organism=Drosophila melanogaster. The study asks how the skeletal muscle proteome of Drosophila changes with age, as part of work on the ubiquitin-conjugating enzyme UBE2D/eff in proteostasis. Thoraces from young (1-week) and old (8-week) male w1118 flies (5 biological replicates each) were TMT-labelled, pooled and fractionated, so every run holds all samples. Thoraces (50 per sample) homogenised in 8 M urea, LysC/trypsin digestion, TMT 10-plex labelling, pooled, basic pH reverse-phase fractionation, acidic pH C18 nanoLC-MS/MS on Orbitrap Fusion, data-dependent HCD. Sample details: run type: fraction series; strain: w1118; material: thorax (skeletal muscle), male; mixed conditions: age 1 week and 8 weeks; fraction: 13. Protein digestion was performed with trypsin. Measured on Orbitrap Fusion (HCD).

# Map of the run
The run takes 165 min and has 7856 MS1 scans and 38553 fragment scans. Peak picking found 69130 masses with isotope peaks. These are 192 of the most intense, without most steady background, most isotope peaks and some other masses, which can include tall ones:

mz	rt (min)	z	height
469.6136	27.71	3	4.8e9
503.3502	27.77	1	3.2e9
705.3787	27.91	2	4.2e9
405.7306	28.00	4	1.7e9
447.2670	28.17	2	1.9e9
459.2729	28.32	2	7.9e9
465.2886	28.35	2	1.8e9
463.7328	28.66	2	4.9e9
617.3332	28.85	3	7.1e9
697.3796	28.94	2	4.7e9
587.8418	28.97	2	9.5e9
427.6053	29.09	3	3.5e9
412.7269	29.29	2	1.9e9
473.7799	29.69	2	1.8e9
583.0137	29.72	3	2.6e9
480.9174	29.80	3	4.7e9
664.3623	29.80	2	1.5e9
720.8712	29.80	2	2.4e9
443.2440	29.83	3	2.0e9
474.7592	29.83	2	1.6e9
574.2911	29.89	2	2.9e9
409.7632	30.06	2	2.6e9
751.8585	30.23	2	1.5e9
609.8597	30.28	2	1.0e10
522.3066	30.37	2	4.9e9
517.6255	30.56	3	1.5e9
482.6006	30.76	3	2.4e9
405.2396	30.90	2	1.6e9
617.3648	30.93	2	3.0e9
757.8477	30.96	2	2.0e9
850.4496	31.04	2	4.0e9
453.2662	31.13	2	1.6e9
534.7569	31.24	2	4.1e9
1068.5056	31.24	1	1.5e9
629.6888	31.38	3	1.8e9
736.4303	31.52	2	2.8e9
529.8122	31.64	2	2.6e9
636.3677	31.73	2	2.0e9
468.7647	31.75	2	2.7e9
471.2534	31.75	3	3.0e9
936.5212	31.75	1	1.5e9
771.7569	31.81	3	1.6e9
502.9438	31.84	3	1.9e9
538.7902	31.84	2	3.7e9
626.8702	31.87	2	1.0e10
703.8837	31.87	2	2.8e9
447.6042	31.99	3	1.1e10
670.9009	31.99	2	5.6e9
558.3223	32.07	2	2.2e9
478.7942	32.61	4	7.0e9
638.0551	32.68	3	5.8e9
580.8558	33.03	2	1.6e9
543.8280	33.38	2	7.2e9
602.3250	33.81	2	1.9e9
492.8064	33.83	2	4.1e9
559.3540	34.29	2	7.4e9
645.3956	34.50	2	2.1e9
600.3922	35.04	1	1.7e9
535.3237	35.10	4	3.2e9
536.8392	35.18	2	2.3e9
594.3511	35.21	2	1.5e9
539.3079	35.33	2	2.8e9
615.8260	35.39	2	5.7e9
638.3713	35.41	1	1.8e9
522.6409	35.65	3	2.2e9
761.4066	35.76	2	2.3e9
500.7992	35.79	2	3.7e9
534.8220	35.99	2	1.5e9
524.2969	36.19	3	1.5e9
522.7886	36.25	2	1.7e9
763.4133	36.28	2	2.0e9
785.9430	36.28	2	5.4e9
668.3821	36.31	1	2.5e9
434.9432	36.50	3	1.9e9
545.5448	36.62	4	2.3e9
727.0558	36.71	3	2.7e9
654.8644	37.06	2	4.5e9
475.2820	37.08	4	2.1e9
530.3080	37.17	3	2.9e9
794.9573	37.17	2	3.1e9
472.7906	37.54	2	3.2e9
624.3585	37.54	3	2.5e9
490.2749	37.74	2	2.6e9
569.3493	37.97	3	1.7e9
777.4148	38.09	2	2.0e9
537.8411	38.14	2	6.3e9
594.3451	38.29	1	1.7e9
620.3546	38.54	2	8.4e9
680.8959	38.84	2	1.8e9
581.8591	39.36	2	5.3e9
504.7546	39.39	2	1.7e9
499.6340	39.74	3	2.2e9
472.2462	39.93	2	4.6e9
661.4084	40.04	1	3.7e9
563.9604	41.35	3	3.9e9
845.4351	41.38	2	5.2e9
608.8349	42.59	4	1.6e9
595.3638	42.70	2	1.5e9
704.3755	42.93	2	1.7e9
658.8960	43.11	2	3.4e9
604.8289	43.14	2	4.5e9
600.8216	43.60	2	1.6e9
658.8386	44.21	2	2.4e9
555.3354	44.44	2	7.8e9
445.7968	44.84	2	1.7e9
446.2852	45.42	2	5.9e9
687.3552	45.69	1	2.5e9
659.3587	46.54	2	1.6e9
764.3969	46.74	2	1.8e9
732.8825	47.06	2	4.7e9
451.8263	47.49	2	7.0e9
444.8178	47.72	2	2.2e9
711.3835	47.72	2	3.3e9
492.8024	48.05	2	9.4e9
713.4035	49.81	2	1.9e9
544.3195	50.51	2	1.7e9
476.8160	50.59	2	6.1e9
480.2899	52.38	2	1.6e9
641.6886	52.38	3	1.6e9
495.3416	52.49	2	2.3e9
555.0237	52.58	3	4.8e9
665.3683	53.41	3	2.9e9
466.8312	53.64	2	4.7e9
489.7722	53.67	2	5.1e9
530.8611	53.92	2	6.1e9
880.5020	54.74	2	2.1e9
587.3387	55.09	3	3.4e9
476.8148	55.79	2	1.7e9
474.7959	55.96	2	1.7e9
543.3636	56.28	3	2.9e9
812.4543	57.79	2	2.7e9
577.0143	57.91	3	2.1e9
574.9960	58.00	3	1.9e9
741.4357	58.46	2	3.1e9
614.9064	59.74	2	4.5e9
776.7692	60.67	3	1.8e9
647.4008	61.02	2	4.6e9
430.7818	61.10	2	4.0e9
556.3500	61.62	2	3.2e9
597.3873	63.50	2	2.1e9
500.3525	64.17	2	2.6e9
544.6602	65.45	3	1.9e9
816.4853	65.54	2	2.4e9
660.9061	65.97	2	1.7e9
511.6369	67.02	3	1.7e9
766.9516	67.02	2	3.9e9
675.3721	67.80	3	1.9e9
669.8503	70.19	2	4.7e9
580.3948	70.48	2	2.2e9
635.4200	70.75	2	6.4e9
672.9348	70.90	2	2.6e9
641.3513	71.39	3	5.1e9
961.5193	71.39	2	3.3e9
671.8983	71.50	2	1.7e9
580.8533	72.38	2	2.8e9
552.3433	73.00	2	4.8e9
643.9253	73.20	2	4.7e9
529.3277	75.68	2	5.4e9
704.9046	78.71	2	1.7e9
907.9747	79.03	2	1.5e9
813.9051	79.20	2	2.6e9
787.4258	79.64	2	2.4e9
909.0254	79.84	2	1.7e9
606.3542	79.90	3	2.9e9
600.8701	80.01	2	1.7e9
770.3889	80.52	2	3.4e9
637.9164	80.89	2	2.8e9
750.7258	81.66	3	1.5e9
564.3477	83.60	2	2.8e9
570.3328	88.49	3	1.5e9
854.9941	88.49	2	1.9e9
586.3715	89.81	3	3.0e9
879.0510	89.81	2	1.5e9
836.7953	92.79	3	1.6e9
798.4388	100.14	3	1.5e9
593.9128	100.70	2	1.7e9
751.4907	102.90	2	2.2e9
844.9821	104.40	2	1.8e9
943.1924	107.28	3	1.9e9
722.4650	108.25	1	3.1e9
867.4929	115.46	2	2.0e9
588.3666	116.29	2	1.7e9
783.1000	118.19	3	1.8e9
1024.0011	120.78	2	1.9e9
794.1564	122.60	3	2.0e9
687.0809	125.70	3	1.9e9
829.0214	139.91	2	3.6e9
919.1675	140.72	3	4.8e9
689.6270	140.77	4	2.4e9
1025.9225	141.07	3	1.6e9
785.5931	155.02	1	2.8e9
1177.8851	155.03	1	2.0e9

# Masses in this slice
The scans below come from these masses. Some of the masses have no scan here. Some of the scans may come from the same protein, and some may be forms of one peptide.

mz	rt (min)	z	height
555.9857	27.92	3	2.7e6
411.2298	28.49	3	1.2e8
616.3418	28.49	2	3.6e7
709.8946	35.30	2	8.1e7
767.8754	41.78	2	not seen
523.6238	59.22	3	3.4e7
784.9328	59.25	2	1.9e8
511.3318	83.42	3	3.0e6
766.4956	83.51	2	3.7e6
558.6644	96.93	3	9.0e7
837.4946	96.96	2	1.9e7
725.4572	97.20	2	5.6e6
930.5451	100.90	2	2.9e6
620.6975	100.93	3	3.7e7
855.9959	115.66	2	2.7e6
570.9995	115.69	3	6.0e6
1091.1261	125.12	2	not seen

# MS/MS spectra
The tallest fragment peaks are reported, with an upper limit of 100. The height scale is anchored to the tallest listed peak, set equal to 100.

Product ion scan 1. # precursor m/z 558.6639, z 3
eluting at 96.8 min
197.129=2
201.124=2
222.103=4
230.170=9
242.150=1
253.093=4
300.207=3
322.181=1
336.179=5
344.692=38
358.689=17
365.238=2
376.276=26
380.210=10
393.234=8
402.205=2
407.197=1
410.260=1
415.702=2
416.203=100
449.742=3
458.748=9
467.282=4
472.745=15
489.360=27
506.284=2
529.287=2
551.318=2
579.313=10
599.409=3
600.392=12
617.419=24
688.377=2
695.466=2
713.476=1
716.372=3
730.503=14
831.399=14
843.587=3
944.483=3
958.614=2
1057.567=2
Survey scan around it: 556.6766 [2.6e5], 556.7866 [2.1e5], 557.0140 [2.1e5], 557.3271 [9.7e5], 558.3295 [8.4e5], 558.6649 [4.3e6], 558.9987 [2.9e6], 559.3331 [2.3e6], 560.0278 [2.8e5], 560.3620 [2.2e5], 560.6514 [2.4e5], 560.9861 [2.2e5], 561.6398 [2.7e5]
Explained peaks: 416.20 [b4^2+], 489.36 [y2], 376.28 [y1], 617.42 [y3], 358.69 [b3^2+], 472.75 [b5^2+], 730.50 [y4], 831.40 [b4], 600.39 [y3-NH3], 579.31 [b2], 230.17 [cleaved tag], 393.23 [b1], 253.09 [internal HD], 843.59 [y5], 944.48 [b5], 716.37 [b3], 599.41 [y3-H2O], 551.32 [a2], 529.29 [b6^2+], 958.61 [y6], 365.24 [a1], 688.38 [a3], 1057.57 [b6], 242.15 [internal LQ], 407.20 [b4-H2O^2+], 713.48 [y4-NH3]
Possible peptides:
* (tmt)-YWHDLLQLK(tmt) 0.99

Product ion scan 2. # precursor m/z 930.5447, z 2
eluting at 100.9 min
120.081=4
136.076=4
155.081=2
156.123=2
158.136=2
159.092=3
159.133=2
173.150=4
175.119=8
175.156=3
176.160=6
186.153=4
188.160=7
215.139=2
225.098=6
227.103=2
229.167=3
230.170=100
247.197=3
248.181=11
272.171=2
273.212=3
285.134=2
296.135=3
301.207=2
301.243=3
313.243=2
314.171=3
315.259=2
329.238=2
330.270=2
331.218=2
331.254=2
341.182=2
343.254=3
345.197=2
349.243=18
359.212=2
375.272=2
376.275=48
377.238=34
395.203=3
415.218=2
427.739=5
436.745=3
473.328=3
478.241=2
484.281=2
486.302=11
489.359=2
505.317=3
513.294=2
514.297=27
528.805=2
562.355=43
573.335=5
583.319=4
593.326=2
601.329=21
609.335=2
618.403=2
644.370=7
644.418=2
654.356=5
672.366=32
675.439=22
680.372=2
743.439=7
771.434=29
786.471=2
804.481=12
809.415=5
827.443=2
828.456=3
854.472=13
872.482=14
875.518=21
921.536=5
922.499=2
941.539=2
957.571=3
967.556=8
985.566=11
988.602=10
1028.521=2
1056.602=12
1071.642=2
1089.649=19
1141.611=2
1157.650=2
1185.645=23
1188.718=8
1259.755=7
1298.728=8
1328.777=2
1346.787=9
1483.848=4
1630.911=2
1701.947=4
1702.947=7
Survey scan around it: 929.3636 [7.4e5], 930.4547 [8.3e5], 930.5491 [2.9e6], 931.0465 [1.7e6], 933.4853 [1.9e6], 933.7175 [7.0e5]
Explained peaks: 230.17 [cleaved tag], 376.28 [y1], 562.36 [y2], 377.24 [b1], 672.37 [b4], 771.43 [b5], 514.30 [b2], 1185.65 [b9], 675.44 [y3], 601.33 [b3], 875.52 [y5], 1089.65 [y7], 349.24 [a1], 872.48 [b6], 854.47 [b6-H2O], 1056.60 [b8], 804.48 [y4], 486.30 [a2], 985.57 [b7], 988.60 [y6], 1346.79 [y10], 1188.72 [y8], 967.56 [b7-H2O], 1298.73 [b10], 743.44 [a5], 1259.76 [y9], 644.37 [a4], 225.10 [internal HS], 427.74 [b6-H2O^2+], 654.36 [b4-H2O], 573.34 [a3], 921.54 [p-H2O^2+], 1483.85 [y11], 120.08 [imm. F], 583.32 [b3-H2O], 296.14 [internal HSA], 957.57 [a7], 436.75 [b6^2+], 159.09 [imm. W], 314.17 [internal LAE], 395.20 [internal HSAV], 215.14 [internal TL], 484.28 [b7-H2O^2+], 415.22 [internal TLAE], 528.81 [b8^2+], 1157.65 [a9], 786.47 [y4-H2O], 1328.78 [y10-H2O], 1071.64 [y7-H2O], 593.33 [b9^2+]
Possible peptides:
* (tmt)-FHSAVTLAEIWK(tmt) 0.99

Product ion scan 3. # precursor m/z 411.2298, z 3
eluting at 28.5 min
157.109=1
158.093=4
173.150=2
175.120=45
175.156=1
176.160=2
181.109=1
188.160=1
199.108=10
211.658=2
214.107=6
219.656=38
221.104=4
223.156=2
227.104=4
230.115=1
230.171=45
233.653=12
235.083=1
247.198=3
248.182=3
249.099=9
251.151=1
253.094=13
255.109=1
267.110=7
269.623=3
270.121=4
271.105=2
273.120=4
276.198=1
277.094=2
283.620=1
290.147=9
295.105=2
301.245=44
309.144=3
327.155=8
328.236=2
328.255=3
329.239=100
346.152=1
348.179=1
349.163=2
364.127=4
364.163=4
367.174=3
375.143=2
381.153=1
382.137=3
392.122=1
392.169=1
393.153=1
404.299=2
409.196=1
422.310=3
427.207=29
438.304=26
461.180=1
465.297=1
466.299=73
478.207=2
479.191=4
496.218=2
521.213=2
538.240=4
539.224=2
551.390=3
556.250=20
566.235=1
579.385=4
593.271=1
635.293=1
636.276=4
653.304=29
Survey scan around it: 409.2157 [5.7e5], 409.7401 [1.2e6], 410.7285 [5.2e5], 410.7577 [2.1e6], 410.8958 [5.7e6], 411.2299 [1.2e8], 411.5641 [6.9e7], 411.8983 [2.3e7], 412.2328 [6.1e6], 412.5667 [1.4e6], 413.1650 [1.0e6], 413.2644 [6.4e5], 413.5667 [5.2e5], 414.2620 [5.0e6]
Explained peaks: 329.24 [b1], 466.30 [b2], 175.12 [y1], 230.17 [cleaved tag], 301.25 [a1], 653.30 [y5], 427.21 [y3], 438.30 [a2], 556.25 [y4], 253.09 [internal HD], 233.65 [b2^2+], 199.11 [internal PE-CO], 290.15 [y2], 249.10 [internal EH-H2O], 327.16 [y5^2+], 267.11 [internal EH], 214.11 [y3^2+], 538.24 [y4-H2O], 158.09 [y1-NH3], 364.16 [internal PEH], 579.39 [b3], 636.28 [y5-NH3], 273.12 [y2-NH3], 364.13 [internal EHD-H2O], 479.19 [internal PEHD], 227.10 [internal PE], 269.62 [y4-H2O^2+], 551.39 [a3], 382.14 [internal EHD], 223.16 [internal HL-CO], 539.22 [y4-NH3], 251.15 [internal HL], 635.29 [y5-H2O], 409.20 [y3-H2O], 157.11 [y1-H2O], 346.15 [internal PEH-H2O]
Possible peptides:
* (tmt)-VHLPEHDR 0.99

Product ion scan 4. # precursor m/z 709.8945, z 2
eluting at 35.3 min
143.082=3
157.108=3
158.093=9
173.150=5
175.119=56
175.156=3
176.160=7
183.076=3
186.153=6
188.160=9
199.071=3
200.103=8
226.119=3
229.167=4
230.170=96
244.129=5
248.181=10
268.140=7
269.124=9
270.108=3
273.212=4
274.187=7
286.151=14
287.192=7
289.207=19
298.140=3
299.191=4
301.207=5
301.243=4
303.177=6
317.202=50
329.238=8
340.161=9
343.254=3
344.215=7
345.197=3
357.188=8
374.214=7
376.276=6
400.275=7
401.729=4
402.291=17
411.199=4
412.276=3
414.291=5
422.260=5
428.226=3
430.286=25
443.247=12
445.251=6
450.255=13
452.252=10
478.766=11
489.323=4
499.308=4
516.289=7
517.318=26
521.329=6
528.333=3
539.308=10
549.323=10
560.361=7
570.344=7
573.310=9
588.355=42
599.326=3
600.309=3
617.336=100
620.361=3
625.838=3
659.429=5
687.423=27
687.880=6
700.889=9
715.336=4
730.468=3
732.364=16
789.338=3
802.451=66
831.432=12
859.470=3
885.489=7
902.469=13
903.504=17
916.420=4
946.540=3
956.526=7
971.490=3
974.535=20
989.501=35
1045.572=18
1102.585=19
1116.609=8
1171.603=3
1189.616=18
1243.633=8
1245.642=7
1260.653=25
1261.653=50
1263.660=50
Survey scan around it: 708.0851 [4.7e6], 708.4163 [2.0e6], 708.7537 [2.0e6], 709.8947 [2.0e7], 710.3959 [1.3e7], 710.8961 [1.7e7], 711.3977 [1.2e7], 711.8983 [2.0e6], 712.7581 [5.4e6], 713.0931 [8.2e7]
Explained peaks: 617.34 [y6], 230.17 [cleaved tag], 802.45 [b6], 175.12 [y1], 317.20 [b1], 588.36 [b4], 989.50 [y10], 687.42 [b5], 517.32 [b3], 430.29 [b2], 974.54 [b8], 1102.59 [y11], 289.21 [a1], 1045.57 [b9], 903.50 [b7], 402.29 [a2], 732.36 [y7], 286.15 [y2-NH3], 902.47 [y9], 831.43 [y8], 700.89 [p-H2O^2+], 158.09 [y1-NH3], 357.19 [y3-NH3], 200.10 [internal AQ], 1116.61 [b10], 885.49 [b7-H2O], 956.53 [b8-H2O], 516.29 [y5], 570.34 [b4-H2O], 560.36 [a4], 374.21 [y3], 445.25 [y4], 303.18 [y2], 659.43 [a5], 244.13 [internal TAA], 489.32 [a3], 499.31 [b3-H2O], 715.34 [y7-NH3], 428.23 [y4-NH3], 226.12 [internal TAA-H2O], 143.08 [internal AA], 971.49 [y10-H2O], 157.11 [y1-H2O], 946.54 [a8], 599.33 [y6-H2O], 600.31 [y6-NH3], 412.28 [b2-H2O]
Possible peptides:
* (tmt)-SISAVDTAAAQR 0.99

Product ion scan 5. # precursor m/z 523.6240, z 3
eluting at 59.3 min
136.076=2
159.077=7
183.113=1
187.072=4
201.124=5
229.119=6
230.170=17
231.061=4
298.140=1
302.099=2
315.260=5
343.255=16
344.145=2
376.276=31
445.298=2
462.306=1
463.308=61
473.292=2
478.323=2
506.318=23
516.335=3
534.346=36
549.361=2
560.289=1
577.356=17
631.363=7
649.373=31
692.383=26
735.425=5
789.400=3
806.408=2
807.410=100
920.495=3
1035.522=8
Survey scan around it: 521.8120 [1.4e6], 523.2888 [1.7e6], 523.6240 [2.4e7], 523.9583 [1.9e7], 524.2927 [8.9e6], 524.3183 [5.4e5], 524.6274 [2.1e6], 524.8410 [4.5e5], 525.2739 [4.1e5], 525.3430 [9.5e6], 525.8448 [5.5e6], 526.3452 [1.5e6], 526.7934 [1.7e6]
Explained peaks: 807.41 [b5], 463.31 [y2], 534.35 [y3], 649.37 [y4], 376.28 [y1], 692.38 [b4], 506.32 [b2], 230.17 [cleaved tag], 577.36 [b3], 343.26 [b1], 1035.52 [b7], 159.08 [internal AS], 631.36 [y4-H2O], 229.12 [internal DL], 201.12 [internal DL-CO], 315.26 [a1], 187.07 [internal AD], 231.06 [internal DD], 516.34 [y3-H2O], 920.50 [b6], 789.40 [b5-H2O], 478.32 [a2], 302.10 [internal ADD], 445.30 [y2-H2O], 549.36 [a3], 136.08 [imm. Y], 344.15 [internal DDL]
Possible peptides:
* (tmt)-LYADDLDASK(tmt) 0.99

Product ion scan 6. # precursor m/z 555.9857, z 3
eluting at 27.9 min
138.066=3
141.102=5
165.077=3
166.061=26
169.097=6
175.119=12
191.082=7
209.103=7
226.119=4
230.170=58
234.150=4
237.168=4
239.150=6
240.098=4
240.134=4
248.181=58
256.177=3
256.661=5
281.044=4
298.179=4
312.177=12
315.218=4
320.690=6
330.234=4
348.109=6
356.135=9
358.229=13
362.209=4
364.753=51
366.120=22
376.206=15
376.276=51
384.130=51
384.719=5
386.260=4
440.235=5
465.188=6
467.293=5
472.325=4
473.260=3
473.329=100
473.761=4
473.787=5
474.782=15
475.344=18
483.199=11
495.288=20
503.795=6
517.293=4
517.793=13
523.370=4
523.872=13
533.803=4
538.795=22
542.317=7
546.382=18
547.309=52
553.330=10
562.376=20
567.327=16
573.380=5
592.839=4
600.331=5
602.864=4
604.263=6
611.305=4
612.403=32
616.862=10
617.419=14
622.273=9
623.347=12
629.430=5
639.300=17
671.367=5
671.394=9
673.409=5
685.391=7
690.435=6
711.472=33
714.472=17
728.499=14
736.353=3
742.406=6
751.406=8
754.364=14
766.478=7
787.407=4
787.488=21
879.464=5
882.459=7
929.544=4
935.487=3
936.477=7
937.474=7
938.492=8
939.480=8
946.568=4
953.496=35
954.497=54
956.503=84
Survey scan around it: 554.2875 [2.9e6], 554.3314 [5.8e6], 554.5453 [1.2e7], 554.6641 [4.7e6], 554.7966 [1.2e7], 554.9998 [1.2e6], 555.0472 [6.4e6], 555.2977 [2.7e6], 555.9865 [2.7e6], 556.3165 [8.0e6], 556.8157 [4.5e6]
Explained peaks: 230.17 [cleaved tag], 376.28 [y1], 787.49 [y5], 562.38 [y3], 495.29 [b2], 475.34 [y2], 376.21 [b4^2+], 358.23 [b1], 623.35 [b3], 312.18 [b3^2+], 751.41 [b4], 690.44 [y4], 467.29 [a2], 879.46 [b5], 440.24 [b5^2+], 673.41 [y4-NH3], 330.23 [a1]
Possible peptides:
* (tmt)-QHQQQPQSVK(tmt) 0.99

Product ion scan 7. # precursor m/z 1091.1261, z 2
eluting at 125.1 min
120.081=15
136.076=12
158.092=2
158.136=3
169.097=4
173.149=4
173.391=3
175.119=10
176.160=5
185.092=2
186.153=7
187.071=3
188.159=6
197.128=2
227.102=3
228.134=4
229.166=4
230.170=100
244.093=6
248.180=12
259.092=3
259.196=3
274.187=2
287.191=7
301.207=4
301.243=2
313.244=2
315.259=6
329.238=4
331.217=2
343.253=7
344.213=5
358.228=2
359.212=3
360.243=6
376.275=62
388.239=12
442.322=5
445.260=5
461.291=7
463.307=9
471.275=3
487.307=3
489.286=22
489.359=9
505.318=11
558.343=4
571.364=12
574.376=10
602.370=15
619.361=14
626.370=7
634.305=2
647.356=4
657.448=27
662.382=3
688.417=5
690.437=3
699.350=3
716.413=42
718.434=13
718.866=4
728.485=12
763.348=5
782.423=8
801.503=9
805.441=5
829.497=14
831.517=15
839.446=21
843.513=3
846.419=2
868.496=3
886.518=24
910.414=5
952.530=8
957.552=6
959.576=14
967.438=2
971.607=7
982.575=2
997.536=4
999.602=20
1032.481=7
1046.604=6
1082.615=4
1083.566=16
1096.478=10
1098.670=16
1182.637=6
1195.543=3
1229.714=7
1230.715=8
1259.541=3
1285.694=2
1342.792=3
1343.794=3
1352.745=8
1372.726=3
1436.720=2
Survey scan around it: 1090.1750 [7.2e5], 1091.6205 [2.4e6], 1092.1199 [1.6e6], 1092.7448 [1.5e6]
Explained peaks: 230.17 [cleaved tag], 376.28 [y1], 716.41 [b5], 886.52 [b7], 489.29 [b3], 839.45 [y5], 999.60 [b8], 1098.67 [b9], 1083.57 [y7], 602.37 [b4], 829.50 [b6], 619.36 [y3], 136.08 [imm. Y], 388.24 [b2], 505.32 [y2], 574.38 [a4], 801.50 [a6], 952.53 [y6], 1352.75 [y10], 782.42 [y4], 1230.72 [b10 isotope], 1229.71 [b10], 971.61 [a8], 287.19 [b1], 461.29 [a3], 1182.64 [y8], 360.24 [a2], 244.09 [internal NE], 688.42 [a5], 228.13 [internal LN], 1082.62 [p-NH3^2+], 1343.79 [b11 isotope], 471.28 [b3-H2O], 1342.79 [b11], 487.31 [y2-H2O], 259.20 [a1], 982.58 [b8-NH3]
Possible peptides:
* (tmt)-GTTLNLGLVMLGYNEK(tmt) 0.99
Likely co-fragmented peptide: (tmt)-M(ox)EQEFGEYFTGVVQGDTIEEIYSK(tmt) [z=3] - 463.31 [y2], 626.37 [y3], 634.31 [b3], 763.35 [b4], 868.50 [y5], 910.41 [b5], 967.44 [b6], 997.54 [y6], 1096.48 [b7], 1259.54 [b8]

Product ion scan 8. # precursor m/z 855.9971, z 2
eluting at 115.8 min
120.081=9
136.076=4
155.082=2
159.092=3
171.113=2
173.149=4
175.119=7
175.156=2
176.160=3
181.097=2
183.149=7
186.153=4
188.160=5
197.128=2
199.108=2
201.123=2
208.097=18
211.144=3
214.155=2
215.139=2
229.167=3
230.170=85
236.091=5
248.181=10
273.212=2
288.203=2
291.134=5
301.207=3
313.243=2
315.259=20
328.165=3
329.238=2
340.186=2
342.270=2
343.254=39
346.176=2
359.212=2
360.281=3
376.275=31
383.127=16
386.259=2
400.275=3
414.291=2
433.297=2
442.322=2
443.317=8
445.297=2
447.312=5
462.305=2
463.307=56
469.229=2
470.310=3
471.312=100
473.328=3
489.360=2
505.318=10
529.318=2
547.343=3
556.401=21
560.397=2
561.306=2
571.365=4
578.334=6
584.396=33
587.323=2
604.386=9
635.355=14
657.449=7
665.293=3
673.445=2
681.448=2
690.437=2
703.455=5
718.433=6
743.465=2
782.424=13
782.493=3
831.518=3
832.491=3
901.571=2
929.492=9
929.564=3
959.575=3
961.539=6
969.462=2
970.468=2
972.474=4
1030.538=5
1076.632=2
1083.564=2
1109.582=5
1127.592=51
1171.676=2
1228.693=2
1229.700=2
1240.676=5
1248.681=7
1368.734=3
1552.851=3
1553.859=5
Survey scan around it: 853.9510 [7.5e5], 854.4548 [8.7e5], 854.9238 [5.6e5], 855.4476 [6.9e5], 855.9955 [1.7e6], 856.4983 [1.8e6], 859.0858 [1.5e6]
Explained peaks: 471.31 [b2], 230.17 [cleaved tag], 463.31 [y2], 1127.59 [y8], 343.25 [b1], 584.40 [b3], 376.28 [y1], 556.40 [a3], 315.26 [a1], 635.36 [y4], 782.42 [y5], 120.08 [imm. F], 929.49 [y6], 443.32 [a2], 183.15 [internal IP-CO], 1248.68 [b9], 578.33 [y3], 1240.68 [y9], 1109.58 [y8-H2O], 1030.54 [y7], 782.49 [b5], 211.14 [internal IP], 929.56 [b6], 665.29 [internal PTFFGD], 328.17 [internal PTF-H2O], 1368.73 [y10], 901.57 [a6], 346.18 [internal PTF], 681.45 [b4], 1076.63 [b7], 199.11 [internal PT], 181.10 [internal PT-H2O], 445.30 [y2-H2O], 561.31 [y3-NH3], 171.11 [internal PT-CO]
Possible peptides:
* (tmt)-IQIPTFFGDSK(tmt) 0.99

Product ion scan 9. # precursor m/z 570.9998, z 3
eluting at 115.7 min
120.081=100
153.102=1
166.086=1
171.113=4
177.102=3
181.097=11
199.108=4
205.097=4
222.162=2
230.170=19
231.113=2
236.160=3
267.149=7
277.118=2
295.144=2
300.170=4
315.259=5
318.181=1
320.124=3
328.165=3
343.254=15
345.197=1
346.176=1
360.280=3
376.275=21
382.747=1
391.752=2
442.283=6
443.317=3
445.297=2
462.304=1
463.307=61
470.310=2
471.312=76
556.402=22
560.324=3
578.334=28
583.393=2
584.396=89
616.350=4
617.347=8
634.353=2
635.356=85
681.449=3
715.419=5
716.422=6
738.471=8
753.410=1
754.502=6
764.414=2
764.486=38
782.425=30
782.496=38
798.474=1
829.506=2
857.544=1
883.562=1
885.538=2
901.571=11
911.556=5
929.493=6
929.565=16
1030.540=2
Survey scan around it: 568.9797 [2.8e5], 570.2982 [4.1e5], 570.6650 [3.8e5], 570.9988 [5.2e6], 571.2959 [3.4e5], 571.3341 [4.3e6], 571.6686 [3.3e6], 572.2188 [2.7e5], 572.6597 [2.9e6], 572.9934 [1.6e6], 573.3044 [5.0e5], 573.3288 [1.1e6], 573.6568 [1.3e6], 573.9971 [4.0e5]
Same neutral mass as scan 8, at another charge and at about the same time. The peaks in common include that scan's b6, y1, y2, y3, y4, y5, y6 and y7.
Explained peaks: 120.08 [imm. F], 584.40 [b3], 635.36 [y4], 471.31 [b2], 463.31 [y2], 782.50 [b5], 764.49 [b5-H2O], 782.43 [y5], 578.33 [y3], 556.40 [a3], 376.28 [y1], 230.17 [cleaved tag], 929.57 [b6], 343.25 [b1], 901.57 [a6], 181.10 [internal PT-H2O], 617.35 [y4-H2O], 267.15 [internal FF-CO], 754.50 [a5], 929.49 [y6], 911.56 [b6-H2O], 315.26 [a1], 171.11 [internal PT-CO], 199.11 [internal PT], 205.10 [internal FG], 443.32 [a2], 328.17 [internal PTF-H2O], 177.10 [internal FG-CO], 681.45 [b4], 320.12 [internal FGD], 560.32 [y3-H2O], 1030.54 [y7], 764.41 [y5-H2O], 445.30 [y2-H2O], 295.14 [internal FF], 318.18 [y4^2+], 346.18 [internal PTF]
Possible peptides:
* (tmt)-IQIPTFFGDSK(tmt) 0.99

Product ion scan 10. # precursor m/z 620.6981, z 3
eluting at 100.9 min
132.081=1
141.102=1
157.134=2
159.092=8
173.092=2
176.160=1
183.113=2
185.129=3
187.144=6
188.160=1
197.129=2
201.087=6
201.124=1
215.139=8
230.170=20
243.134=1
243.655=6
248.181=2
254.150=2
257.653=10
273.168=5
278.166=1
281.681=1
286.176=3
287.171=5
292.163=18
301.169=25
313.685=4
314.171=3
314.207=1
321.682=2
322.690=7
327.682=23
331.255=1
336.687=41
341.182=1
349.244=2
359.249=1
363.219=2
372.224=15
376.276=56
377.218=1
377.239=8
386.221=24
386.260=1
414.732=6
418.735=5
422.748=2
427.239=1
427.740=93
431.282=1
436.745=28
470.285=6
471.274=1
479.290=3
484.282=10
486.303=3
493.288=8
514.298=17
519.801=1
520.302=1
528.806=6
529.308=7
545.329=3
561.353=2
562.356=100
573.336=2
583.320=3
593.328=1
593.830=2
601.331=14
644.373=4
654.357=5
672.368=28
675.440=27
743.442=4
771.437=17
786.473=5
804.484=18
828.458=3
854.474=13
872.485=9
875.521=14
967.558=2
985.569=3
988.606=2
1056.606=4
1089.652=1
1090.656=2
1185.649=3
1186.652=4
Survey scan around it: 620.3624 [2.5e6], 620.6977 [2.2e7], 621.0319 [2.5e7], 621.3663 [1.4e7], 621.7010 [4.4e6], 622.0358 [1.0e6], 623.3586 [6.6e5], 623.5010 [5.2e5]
Same neutral mass as scan 2, at another charge and at about the same time. Shared peaks include that scan's b9^2+, y1, y2, y3, y4, y5, y6 and y7.
Explained peaks: 562.36 [y2], 427.74 [b6-H2O^2+], 376.28 [y1], 336.69 [b4^2+], 436.75 [b6^2+], 672.37 [b4], 675.44 [y3], 301.17 [b3^2+], 386.22 [b5^2+], 327.68 [b4-H2O^2+], 230.17 [cleaved tag], 804.48 [y4], 292.16 [b3-H2O^2+], 514.30 [b2], 771.44 [b5], 875.52 [y5], 601.33 [b3], 854.47 [b6-H2O], 484.28 [b7-H2O^2+], 257.65 [b2^2+], 872.49 [b6], 377.24 [b1], 215.14 [internal TL], 493.29 [b7^2+], 159.09 [imm. W], 529.31 [b8^2+ isotope], 528.81 [b8^2+], 201.09 [internal AE], 187.14 [internal TL-CO], 273.17 [y2-NH3^2+], 654.36 [b4-H2O], 786.47 [y4-H2O], 644.37 [a4], 1186.65 [b9 isotope], 1056.61 [b8], 743.44 [a5], 314.17 [internal LAE], 985.57 [b7], 185.13 [internal LA], 486.30 [a2], 545.33 [y7^2+], 1185.65 [b9], 286.18 [internal TLA], 583.32 [b3-H2O], 988.61 [y6], 349.24 [a1], 197.13 [internal TL-H2O], 967.56 [b7-H2O], 573.34 [a3], 173.09 [internal AE-CO], 1090.66 [y7 isotope], 157.13 [internal LA-CO], 183.11 [internal VT-H2O], 201.12 [internal VT], 520.30 [b8-H2O^2+ isotope], 1089.65 [y7], 519.80 [b8-H2O^2+], 359.25 [y1-NH3], 593.33 [b9^2+], 314.21 [internal VTL], 243.13 [internal EI], 377.22 [b5-H2O^2+], 281.68 [y2^2+]
Possible peptides:
* (tmt)-FHSAVTLAEIWK(tmt) 0.99

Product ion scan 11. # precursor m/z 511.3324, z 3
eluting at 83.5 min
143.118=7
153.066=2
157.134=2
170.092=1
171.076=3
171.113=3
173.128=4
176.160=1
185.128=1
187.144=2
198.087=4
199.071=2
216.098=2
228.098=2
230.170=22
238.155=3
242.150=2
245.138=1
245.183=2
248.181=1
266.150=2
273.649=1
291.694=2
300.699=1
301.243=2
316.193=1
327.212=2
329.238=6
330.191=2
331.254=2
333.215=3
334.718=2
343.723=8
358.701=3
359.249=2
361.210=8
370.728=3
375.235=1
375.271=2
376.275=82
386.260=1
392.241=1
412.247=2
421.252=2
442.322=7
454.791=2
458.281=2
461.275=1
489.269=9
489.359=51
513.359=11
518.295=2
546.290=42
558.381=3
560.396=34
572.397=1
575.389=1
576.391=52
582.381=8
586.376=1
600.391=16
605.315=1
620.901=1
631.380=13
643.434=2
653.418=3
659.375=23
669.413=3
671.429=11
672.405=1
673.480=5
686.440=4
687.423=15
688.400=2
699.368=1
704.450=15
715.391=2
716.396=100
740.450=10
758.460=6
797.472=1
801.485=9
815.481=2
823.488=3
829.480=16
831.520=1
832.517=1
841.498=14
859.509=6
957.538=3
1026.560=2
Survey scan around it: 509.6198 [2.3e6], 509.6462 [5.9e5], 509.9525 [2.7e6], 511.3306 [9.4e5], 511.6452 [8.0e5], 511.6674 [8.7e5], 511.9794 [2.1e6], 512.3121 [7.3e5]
Explained peaks: 376.28 [y1], 489.36 [y2], 560.40 [y3], 230.17 [cleaved tag], 600.39 [b4], 841.50 [b7-H2O], 671.43 [b5], 513.36 [b3], 740.45 [b6-H2O], 582.38 [b4-H2O], 442.32 [b2], 758.46 [b6], 859.51 [b7], 329.24 [b1], 673.48 [y4], 653.42 [b5-H2O], 301.24 [a1], 643.43 [a5], 245.18 [y2^2+], 359.25 [y1-NH3], 572.40 [a4]
Possible peptides:
* (tmt)-VIASASTIALK(tmt) 0.99
Likely co-fragmented peptide: (tmt)-MQGLGLQSLK(tmt) [z=3] - 489.27 [b2], 546.29 [b3], 576.39 [y3], 659.38 [b4], 704.45 [y4], 716.40 [b5], 829.48 [b6], 957.54 [b7]

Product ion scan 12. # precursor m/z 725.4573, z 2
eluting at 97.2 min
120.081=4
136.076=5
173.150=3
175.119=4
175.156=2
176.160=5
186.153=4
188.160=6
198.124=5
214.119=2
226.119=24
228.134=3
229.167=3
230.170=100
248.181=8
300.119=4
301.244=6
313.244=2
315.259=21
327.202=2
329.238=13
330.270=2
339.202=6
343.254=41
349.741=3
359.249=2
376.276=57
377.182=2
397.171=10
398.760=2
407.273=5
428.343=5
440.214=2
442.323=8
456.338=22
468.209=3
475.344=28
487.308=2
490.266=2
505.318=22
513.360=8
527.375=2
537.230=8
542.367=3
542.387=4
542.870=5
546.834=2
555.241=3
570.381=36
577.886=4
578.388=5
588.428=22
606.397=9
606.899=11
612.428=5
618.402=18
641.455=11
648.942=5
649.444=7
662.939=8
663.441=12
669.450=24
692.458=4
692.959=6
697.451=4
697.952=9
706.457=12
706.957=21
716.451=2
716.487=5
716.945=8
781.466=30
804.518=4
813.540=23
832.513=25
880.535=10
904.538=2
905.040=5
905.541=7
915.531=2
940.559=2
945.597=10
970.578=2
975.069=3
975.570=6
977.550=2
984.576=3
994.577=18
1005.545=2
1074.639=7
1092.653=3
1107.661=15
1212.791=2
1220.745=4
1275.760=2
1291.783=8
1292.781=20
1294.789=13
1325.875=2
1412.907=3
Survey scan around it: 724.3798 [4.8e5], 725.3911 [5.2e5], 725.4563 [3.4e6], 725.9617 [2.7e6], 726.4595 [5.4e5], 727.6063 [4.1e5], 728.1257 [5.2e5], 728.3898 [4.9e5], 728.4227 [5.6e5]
Explained peaks: 230.17 [cleaved tag], 376.28 [y1], 343.25 [b1], 570.38 [b3], 781.47 [y4], 832.51 [b5], 669.45 [b4], 505.32 [y2], 456.34 [b2], 315.26 [a1], 994.58 [y6], 618.40 [y3], 1107.66 [y7], 641.46 [a4], 880.54 [y5], 945.60 [b6], 716.95 [p-NH3^2+], 1074.64 [b7], 136.08 [imm. Y], 428.34 [a2], 804.52 [a5], 542.39 [a3], 327.20 [internal LNV], 977.55 [y6-NH3], 716.45 [p-H2O^2+], 377.18 [internal NVY], 490.27 [internal LNVY], 487.31 [y2-H2O], 359.25 [y1-NH3]
Possible peptides:
* (tmt)-LLNVYIEK(tmt) 0.99

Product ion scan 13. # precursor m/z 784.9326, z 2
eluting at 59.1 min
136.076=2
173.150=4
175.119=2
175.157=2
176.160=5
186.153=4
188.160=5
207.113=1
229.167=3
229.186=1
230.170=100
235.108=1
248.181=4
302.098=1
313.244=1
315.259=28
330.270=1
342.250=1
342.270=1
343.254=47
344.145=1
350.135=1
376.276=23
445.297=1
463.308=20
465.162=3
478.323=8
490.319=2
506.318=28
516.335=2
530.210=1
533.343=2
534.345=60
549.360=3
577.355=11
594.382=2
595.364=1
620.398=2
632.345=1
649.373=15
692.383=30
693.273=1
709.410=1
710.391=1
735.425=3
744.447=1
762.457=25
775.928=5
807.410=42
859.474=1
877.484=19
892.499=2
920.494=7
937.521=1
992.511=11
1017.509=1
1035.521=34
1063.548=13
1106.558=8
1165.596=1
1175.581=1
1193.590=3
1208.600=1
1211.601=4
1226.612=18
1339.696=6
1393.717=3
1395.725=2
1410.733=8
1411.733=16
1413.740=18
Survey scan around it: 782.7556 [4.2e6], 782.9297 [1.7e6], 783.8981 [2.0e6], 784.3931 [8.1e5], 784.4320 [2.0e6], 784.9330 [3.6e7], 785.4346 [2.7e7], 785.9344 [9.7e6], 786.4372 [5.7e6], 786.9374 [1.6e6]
Same neutral mass as scan 5, in a different charge state and at about the same time. Recurring here: scan 5's b4, b5, b6, b7, y1, y2, y3 and y4.
Explained peaks: 230.17 [cleaved tag], 534.35 [y3], 343.25 [b1], 807.41 [b5], 1035.52 [b7], 692.38 [b4], 315.26 [a1], 506.32 [b2], 762.46 [y5], 376.28 [y1], 463.31 [y2], 877.48 [y6], 1226.61 [y9], 649.37 [y4], 1063.55 [y8], 577.36 [b3], 992.51 [y7], 1106.56 [b8], 478.32 [a2], 920.49 [b6], 775.93 [p-H2O^2+], 1193.59 [b9], 549.36 [a3], 465.16 [internal YADD], 136.08 [imm. Y], 516.34 [y3-H2O], 892.50 [a6], 445.30 [y2-H2O], 859.47 [y6-H2O], 302.10 [internal ADD], 344.15 [internal DDL], 1175.58 [b9-H2O], 632.35 [y4-NH3], 1017.51 [b7-H2O], 1165.60 [a9], 235.11 [internal YA], 1208.60 [y9-H2O], 350.14 [internal YAD], 207.11 [internal YA-CO], 744.45 [y5-H2O]
Possible peptides:
* (tmt)-LYADDLDASK(tmt) 0.99

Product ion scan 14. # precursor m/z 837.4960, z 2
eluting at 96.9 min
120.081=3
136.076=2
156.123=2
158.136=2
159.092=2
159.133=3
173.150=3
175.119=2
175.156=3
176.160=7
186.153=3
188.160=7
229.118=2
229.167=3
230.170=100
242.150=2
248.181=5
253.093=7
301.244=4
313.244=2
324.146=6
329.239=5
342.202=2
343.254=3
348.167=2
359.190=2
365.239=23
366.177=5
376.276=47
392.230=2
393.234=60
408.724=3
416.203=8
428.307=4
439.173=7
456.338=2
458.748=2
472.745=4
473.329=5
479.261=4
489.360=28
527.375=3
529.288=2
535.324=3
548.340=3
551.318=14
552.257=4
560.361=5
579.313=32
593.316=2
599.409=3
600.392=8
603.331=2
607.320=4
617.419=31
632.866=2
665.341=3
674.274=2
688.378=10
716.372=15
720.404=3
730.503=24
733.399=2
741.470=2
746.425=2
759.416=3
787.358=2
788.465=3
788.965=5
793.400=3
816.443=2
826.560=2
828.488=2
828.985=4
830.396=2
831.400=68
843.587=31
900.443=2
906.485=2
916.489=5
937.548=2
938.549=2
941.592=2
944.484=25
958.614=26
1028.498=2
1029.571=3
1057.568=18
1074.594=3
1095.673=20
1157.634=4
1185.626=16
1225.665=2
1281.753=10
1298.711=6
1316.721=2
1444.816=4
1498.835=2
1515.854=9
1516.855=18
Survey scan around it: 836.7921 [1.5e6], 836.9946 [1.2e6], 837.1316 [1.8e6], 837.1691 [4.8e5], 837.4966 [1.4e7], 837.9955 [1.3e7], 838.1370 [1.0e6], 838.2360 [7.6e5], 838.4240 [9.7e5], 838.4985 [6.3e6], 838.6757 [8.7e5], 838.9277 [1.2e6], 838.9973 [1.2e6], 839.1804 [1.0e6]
The same neutral mass as scan 1, in a different charge state and at about the same time. Recurring here: scan 1's b6, b6^2+, y1, y2, y3, y4, y5 and y6.
Explained peaks: 230.17 [cleaved tag], 831.40 [b4], 393.23 [b1], 376.28 [y1], 579.31 [b2], 843.59 [y5], 617.42 [y3], 489.36 [y2], 958.61 [y6], 944.48 [b5], 730.50 [y4], 365.24 [a1], 1095.67 [y7], 1057.57 [b6], 1185.63 [b7], 716.37 [b3], 551.32 [a2], 688.38 [a3], 1281.75 [y8], 600.39 [y3-NH3], 416.20 [b4^2+], 439.17 [internal WHD], 253.09 [internal HD], 324.15 [internal WH], 1298.71 [b8], 916.49 [a5], 366.18 [internal HDL], 1157.63 [a7], 472.75 [b5^2+], 479.26 [internal HDLL], 828.99 [p-NH3^2+], 552.26 [internal WHDL], 548.34 [y7^2+], 599.41 [y3-H2O], 1029.57 [a6], 136.08 [imm. Y], 159.09 [imm. W], 828.49 [p-H2O^2+], 941.59 [y6-NH3], 229.12 [internal DL], 342.20 [internal DLL], 632.87 [y8-NH3^2+], 242.15 [internal LQ], 593.32 [b7^2+], 529.29 [b6^2+], 826.56 [y5-NH3]
Possible peptides:
* (tmt)-YWHDLLQLK(tmt) 0.99

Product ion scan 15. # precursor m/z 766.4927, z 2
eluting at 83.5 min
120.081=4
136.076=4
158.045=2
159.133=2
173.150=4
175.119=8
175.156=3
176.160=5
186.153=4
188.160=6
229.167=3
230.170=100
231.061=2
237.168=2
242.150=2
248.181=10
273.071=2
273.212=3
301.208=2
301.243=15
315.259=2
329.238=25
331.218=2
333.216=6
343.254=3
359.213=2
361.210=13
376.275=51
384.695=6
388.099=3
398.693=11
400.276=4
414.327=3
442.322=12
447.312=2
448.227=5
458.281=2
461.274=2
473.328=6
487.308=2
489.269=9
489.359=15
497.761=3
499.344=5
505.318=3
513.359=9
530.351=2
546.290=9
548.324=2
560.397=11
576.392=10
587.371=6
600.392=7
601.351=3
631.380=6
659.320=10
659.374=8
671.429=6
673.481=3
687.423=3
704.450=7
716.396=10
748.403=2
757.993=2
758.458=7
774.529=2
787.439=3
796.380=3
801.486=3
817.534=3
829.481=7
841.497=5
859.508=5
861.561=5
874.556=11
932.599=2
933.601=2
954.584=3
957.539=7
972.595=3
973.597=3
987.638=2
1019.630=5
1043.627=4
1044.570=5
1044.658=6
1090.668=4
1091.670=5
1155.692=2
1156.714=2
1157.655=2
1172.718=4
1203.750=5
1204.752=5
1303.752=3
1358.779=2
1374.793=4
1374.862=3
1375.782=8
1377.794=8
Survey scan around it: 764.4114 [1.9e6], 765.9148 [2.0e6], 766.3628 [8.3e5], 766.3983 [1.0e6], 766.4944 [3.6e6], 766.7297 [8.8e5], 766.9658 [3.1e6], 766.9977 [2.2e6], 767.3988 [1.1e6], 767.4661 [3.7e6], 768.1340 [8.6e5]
Same neutral mass as scan 11, in a different charge state and at about the same time. Recurring here: that scan's b4, b5, b6, b7, y1, y2, y3 and y4.
Explained peaks: 230.17 [cleaved tag], 376.28 [y1], 329.24 [b1], 489.36 [y2], 301.24 [a1], 442.32 [b2], 560.40 [y3], 513.36 [b3], 758.46 [b6], 600.39 [b4], 671.43 [b5], 1204.75 [y10 isotope], 1091.67 [y9 isotope], 841.50 [b7-H2O], 859.51 [b7], 1019.63 [y8], 861.56 [y6], 1203.75 [y10], 1090.67 [y9], 1043.63 [b9], 414.33 [a2], 673.48 [y4], 973.60 [b8 isotope], 972.60 [b8], 954.58 [b8-H2O], 933.60 [y7 isotope], 774.53 [y5], 932.60 [y7], 1156.71 [b10]
Possible peptides:
* (tmt)-VIASASTIALK(tmt) 0.99
Likely co-fragmented peptide: (tmt)-MQGLGLQSLK(tmt) [z=2] - 489.27 [b2], 546.29 [b3], 576.39 [y3], 659.37 [b4], 704.45 [y4], 716.40 [b5], 817.53 [y5], 829.48 [b6], 874.56 [y6], 957.54 [b7], 987.64 [y7], 1044.57 [b8], 1044.66 [y8], 1157.66 [b9], 1172.72 [y9]

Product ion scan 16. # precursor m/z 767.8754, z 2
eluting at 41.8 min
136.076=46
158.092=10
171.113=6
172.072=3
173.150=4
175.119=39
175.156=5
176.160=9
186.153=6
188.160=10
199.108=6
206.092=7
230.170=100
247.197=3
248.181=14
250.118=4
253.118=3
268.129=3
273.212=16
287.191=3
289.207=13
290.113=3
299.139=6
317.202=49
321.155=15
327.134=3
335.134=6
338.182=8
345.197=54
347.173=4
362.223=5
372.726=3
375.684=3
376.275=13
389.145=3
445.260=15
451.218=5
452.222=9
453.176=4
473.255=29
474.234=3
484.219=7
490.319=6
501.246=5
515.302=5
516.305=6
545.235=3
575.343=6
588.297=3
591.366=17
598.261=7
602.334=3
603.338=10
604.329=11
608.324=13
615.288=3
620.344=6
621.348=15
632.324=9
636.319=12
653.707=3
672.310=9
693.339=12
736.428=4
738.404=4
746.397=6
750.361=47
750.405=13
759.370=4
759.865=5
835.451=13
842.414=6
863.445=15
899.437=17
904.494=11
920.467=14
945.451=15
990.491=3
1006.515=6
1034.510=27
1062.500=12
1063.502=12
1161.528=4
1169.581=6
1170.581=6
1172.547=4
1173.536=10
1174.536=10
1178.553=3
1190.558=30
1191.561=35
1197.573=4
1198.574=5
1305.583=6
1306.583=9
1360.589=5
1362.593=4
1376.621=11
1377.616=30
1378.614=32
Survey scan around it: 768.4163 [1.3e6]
Explained peaks: 230.17 [cleaved tag], 345.20 [b1], 317.20 [a1], 750.36 [b5], 136.08 [imm. Y], 175.12 [y1], 1191.56 [y10 isotope], 1190.56 [y10], 473.26 [b2], 1034.51 [b8], 899.44 [y8], 445.26 [a2], 321.16 [y2-NH3], 863.45 [b6], 920.47 [b7], 608.32 [a3], 835.45 [a6], 1063.50 [y9 isotope], 693.34 [b4], 1062.50 [y9], 636.32 [b3], 1174.54 [y10-NH3 isotope], 158.09 [y1-NH3], 1173.54 [y10-NH3], 672.31 [y5], 338.18 [y2], 598.26 [y4-NH3], 484.22 [y3-NH3], 842.41 [y7], 171.11 [internal GI], 299.14 [internal YY-CO], 1006.52 [a8], 335.13 [internal GNY], 1170.58 [a9 isotope], 1169.58 [a9], 1198.57 [b9 isotope], 759.87 [p-NH3^2+ isotope], 501.25 [y3], 1197.57 [b9], 759.37 [p-NH3^2+], 172.07 [internal GN], 327.13 [internal YY], 615.29 [y4]
Possible peptides:
* (tmt)-DQYGGIGNYYR 0.99

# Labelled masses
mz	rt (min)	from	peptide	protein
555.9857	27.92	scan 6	(tmt)-QHQQQPQSVK(tmt)	mask
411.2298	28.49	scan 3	(tmt)-VHLPEHDR	OtopLa
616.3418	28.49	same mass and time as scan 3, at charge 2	(tmt)-VHLPEHDR	OtopLa
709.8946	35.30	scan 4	(tmt)-SISAVDTAAAQR	chb
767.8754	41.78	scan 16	(tmt)-DQYGGIGNYYR	chb
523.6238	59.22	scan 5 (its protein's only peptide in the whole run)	(tmt)-LYADDLDASK(tmt)	Argl (rests on one peptide)
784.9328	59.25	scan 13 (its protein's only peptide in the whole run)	(tmt)-LYADDLDASK(tmt)	Argl (rests on one peptide)
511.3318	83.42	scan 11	(tmt)-VIASASTIALK(tmt)	chb
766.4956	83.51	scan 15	(tmt)-VIASASTIALK(tmt)	chb
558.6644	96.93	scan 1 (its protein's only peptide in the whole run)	(tmt)-YWHDLLQLK(tmt)	LD36566p (Q7K0S8) (rests on one peptide)
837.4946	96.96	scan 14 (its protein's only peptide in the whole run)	(tmt)-YWHDLLQLK(tmt)	LD36566p (Q7K0S8) (rests on one peptide)
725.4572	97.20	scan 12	(tmt)-LLNVYIEK(tmt)	chb
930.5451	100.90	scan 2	(tmt)-FHSAVTLAEIWK(tmt)	OtopLa
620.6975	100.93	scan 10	(tmt)-FHSAVTLAEIWK(tmt)	OtopLa
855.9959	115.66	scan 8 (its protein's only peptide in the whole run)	(tmt)-IQIPTFFGDSK(tmt)	ORF (rests on one peptide)
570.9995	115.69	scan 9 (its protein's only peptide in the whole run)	(tmt)-IQIPTFFGDSK(tmt)	ORF (rests on one peptide)
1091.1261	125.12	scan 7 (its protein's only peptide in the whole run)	(tmt)-GTTLNLGLVMLGYNEK(tmt)	Cyp4e2 (rests on one peptide)

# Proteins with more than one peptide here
- Scans 2, 3 and 10: 2 peptides of Otopetrin-like a, isoform C (OtopLa, E1JJE6). These scans cover residues 905-912 and 972-983 of its 991 residues.
- Scans 4, 11, 12, 15 and 16: 4 peptides of CLIP-associating protein (chb, Q9NBD7). These scans cover residues 422-432, 580-591, 675-685 and 1463-1470 of its 1491 residues.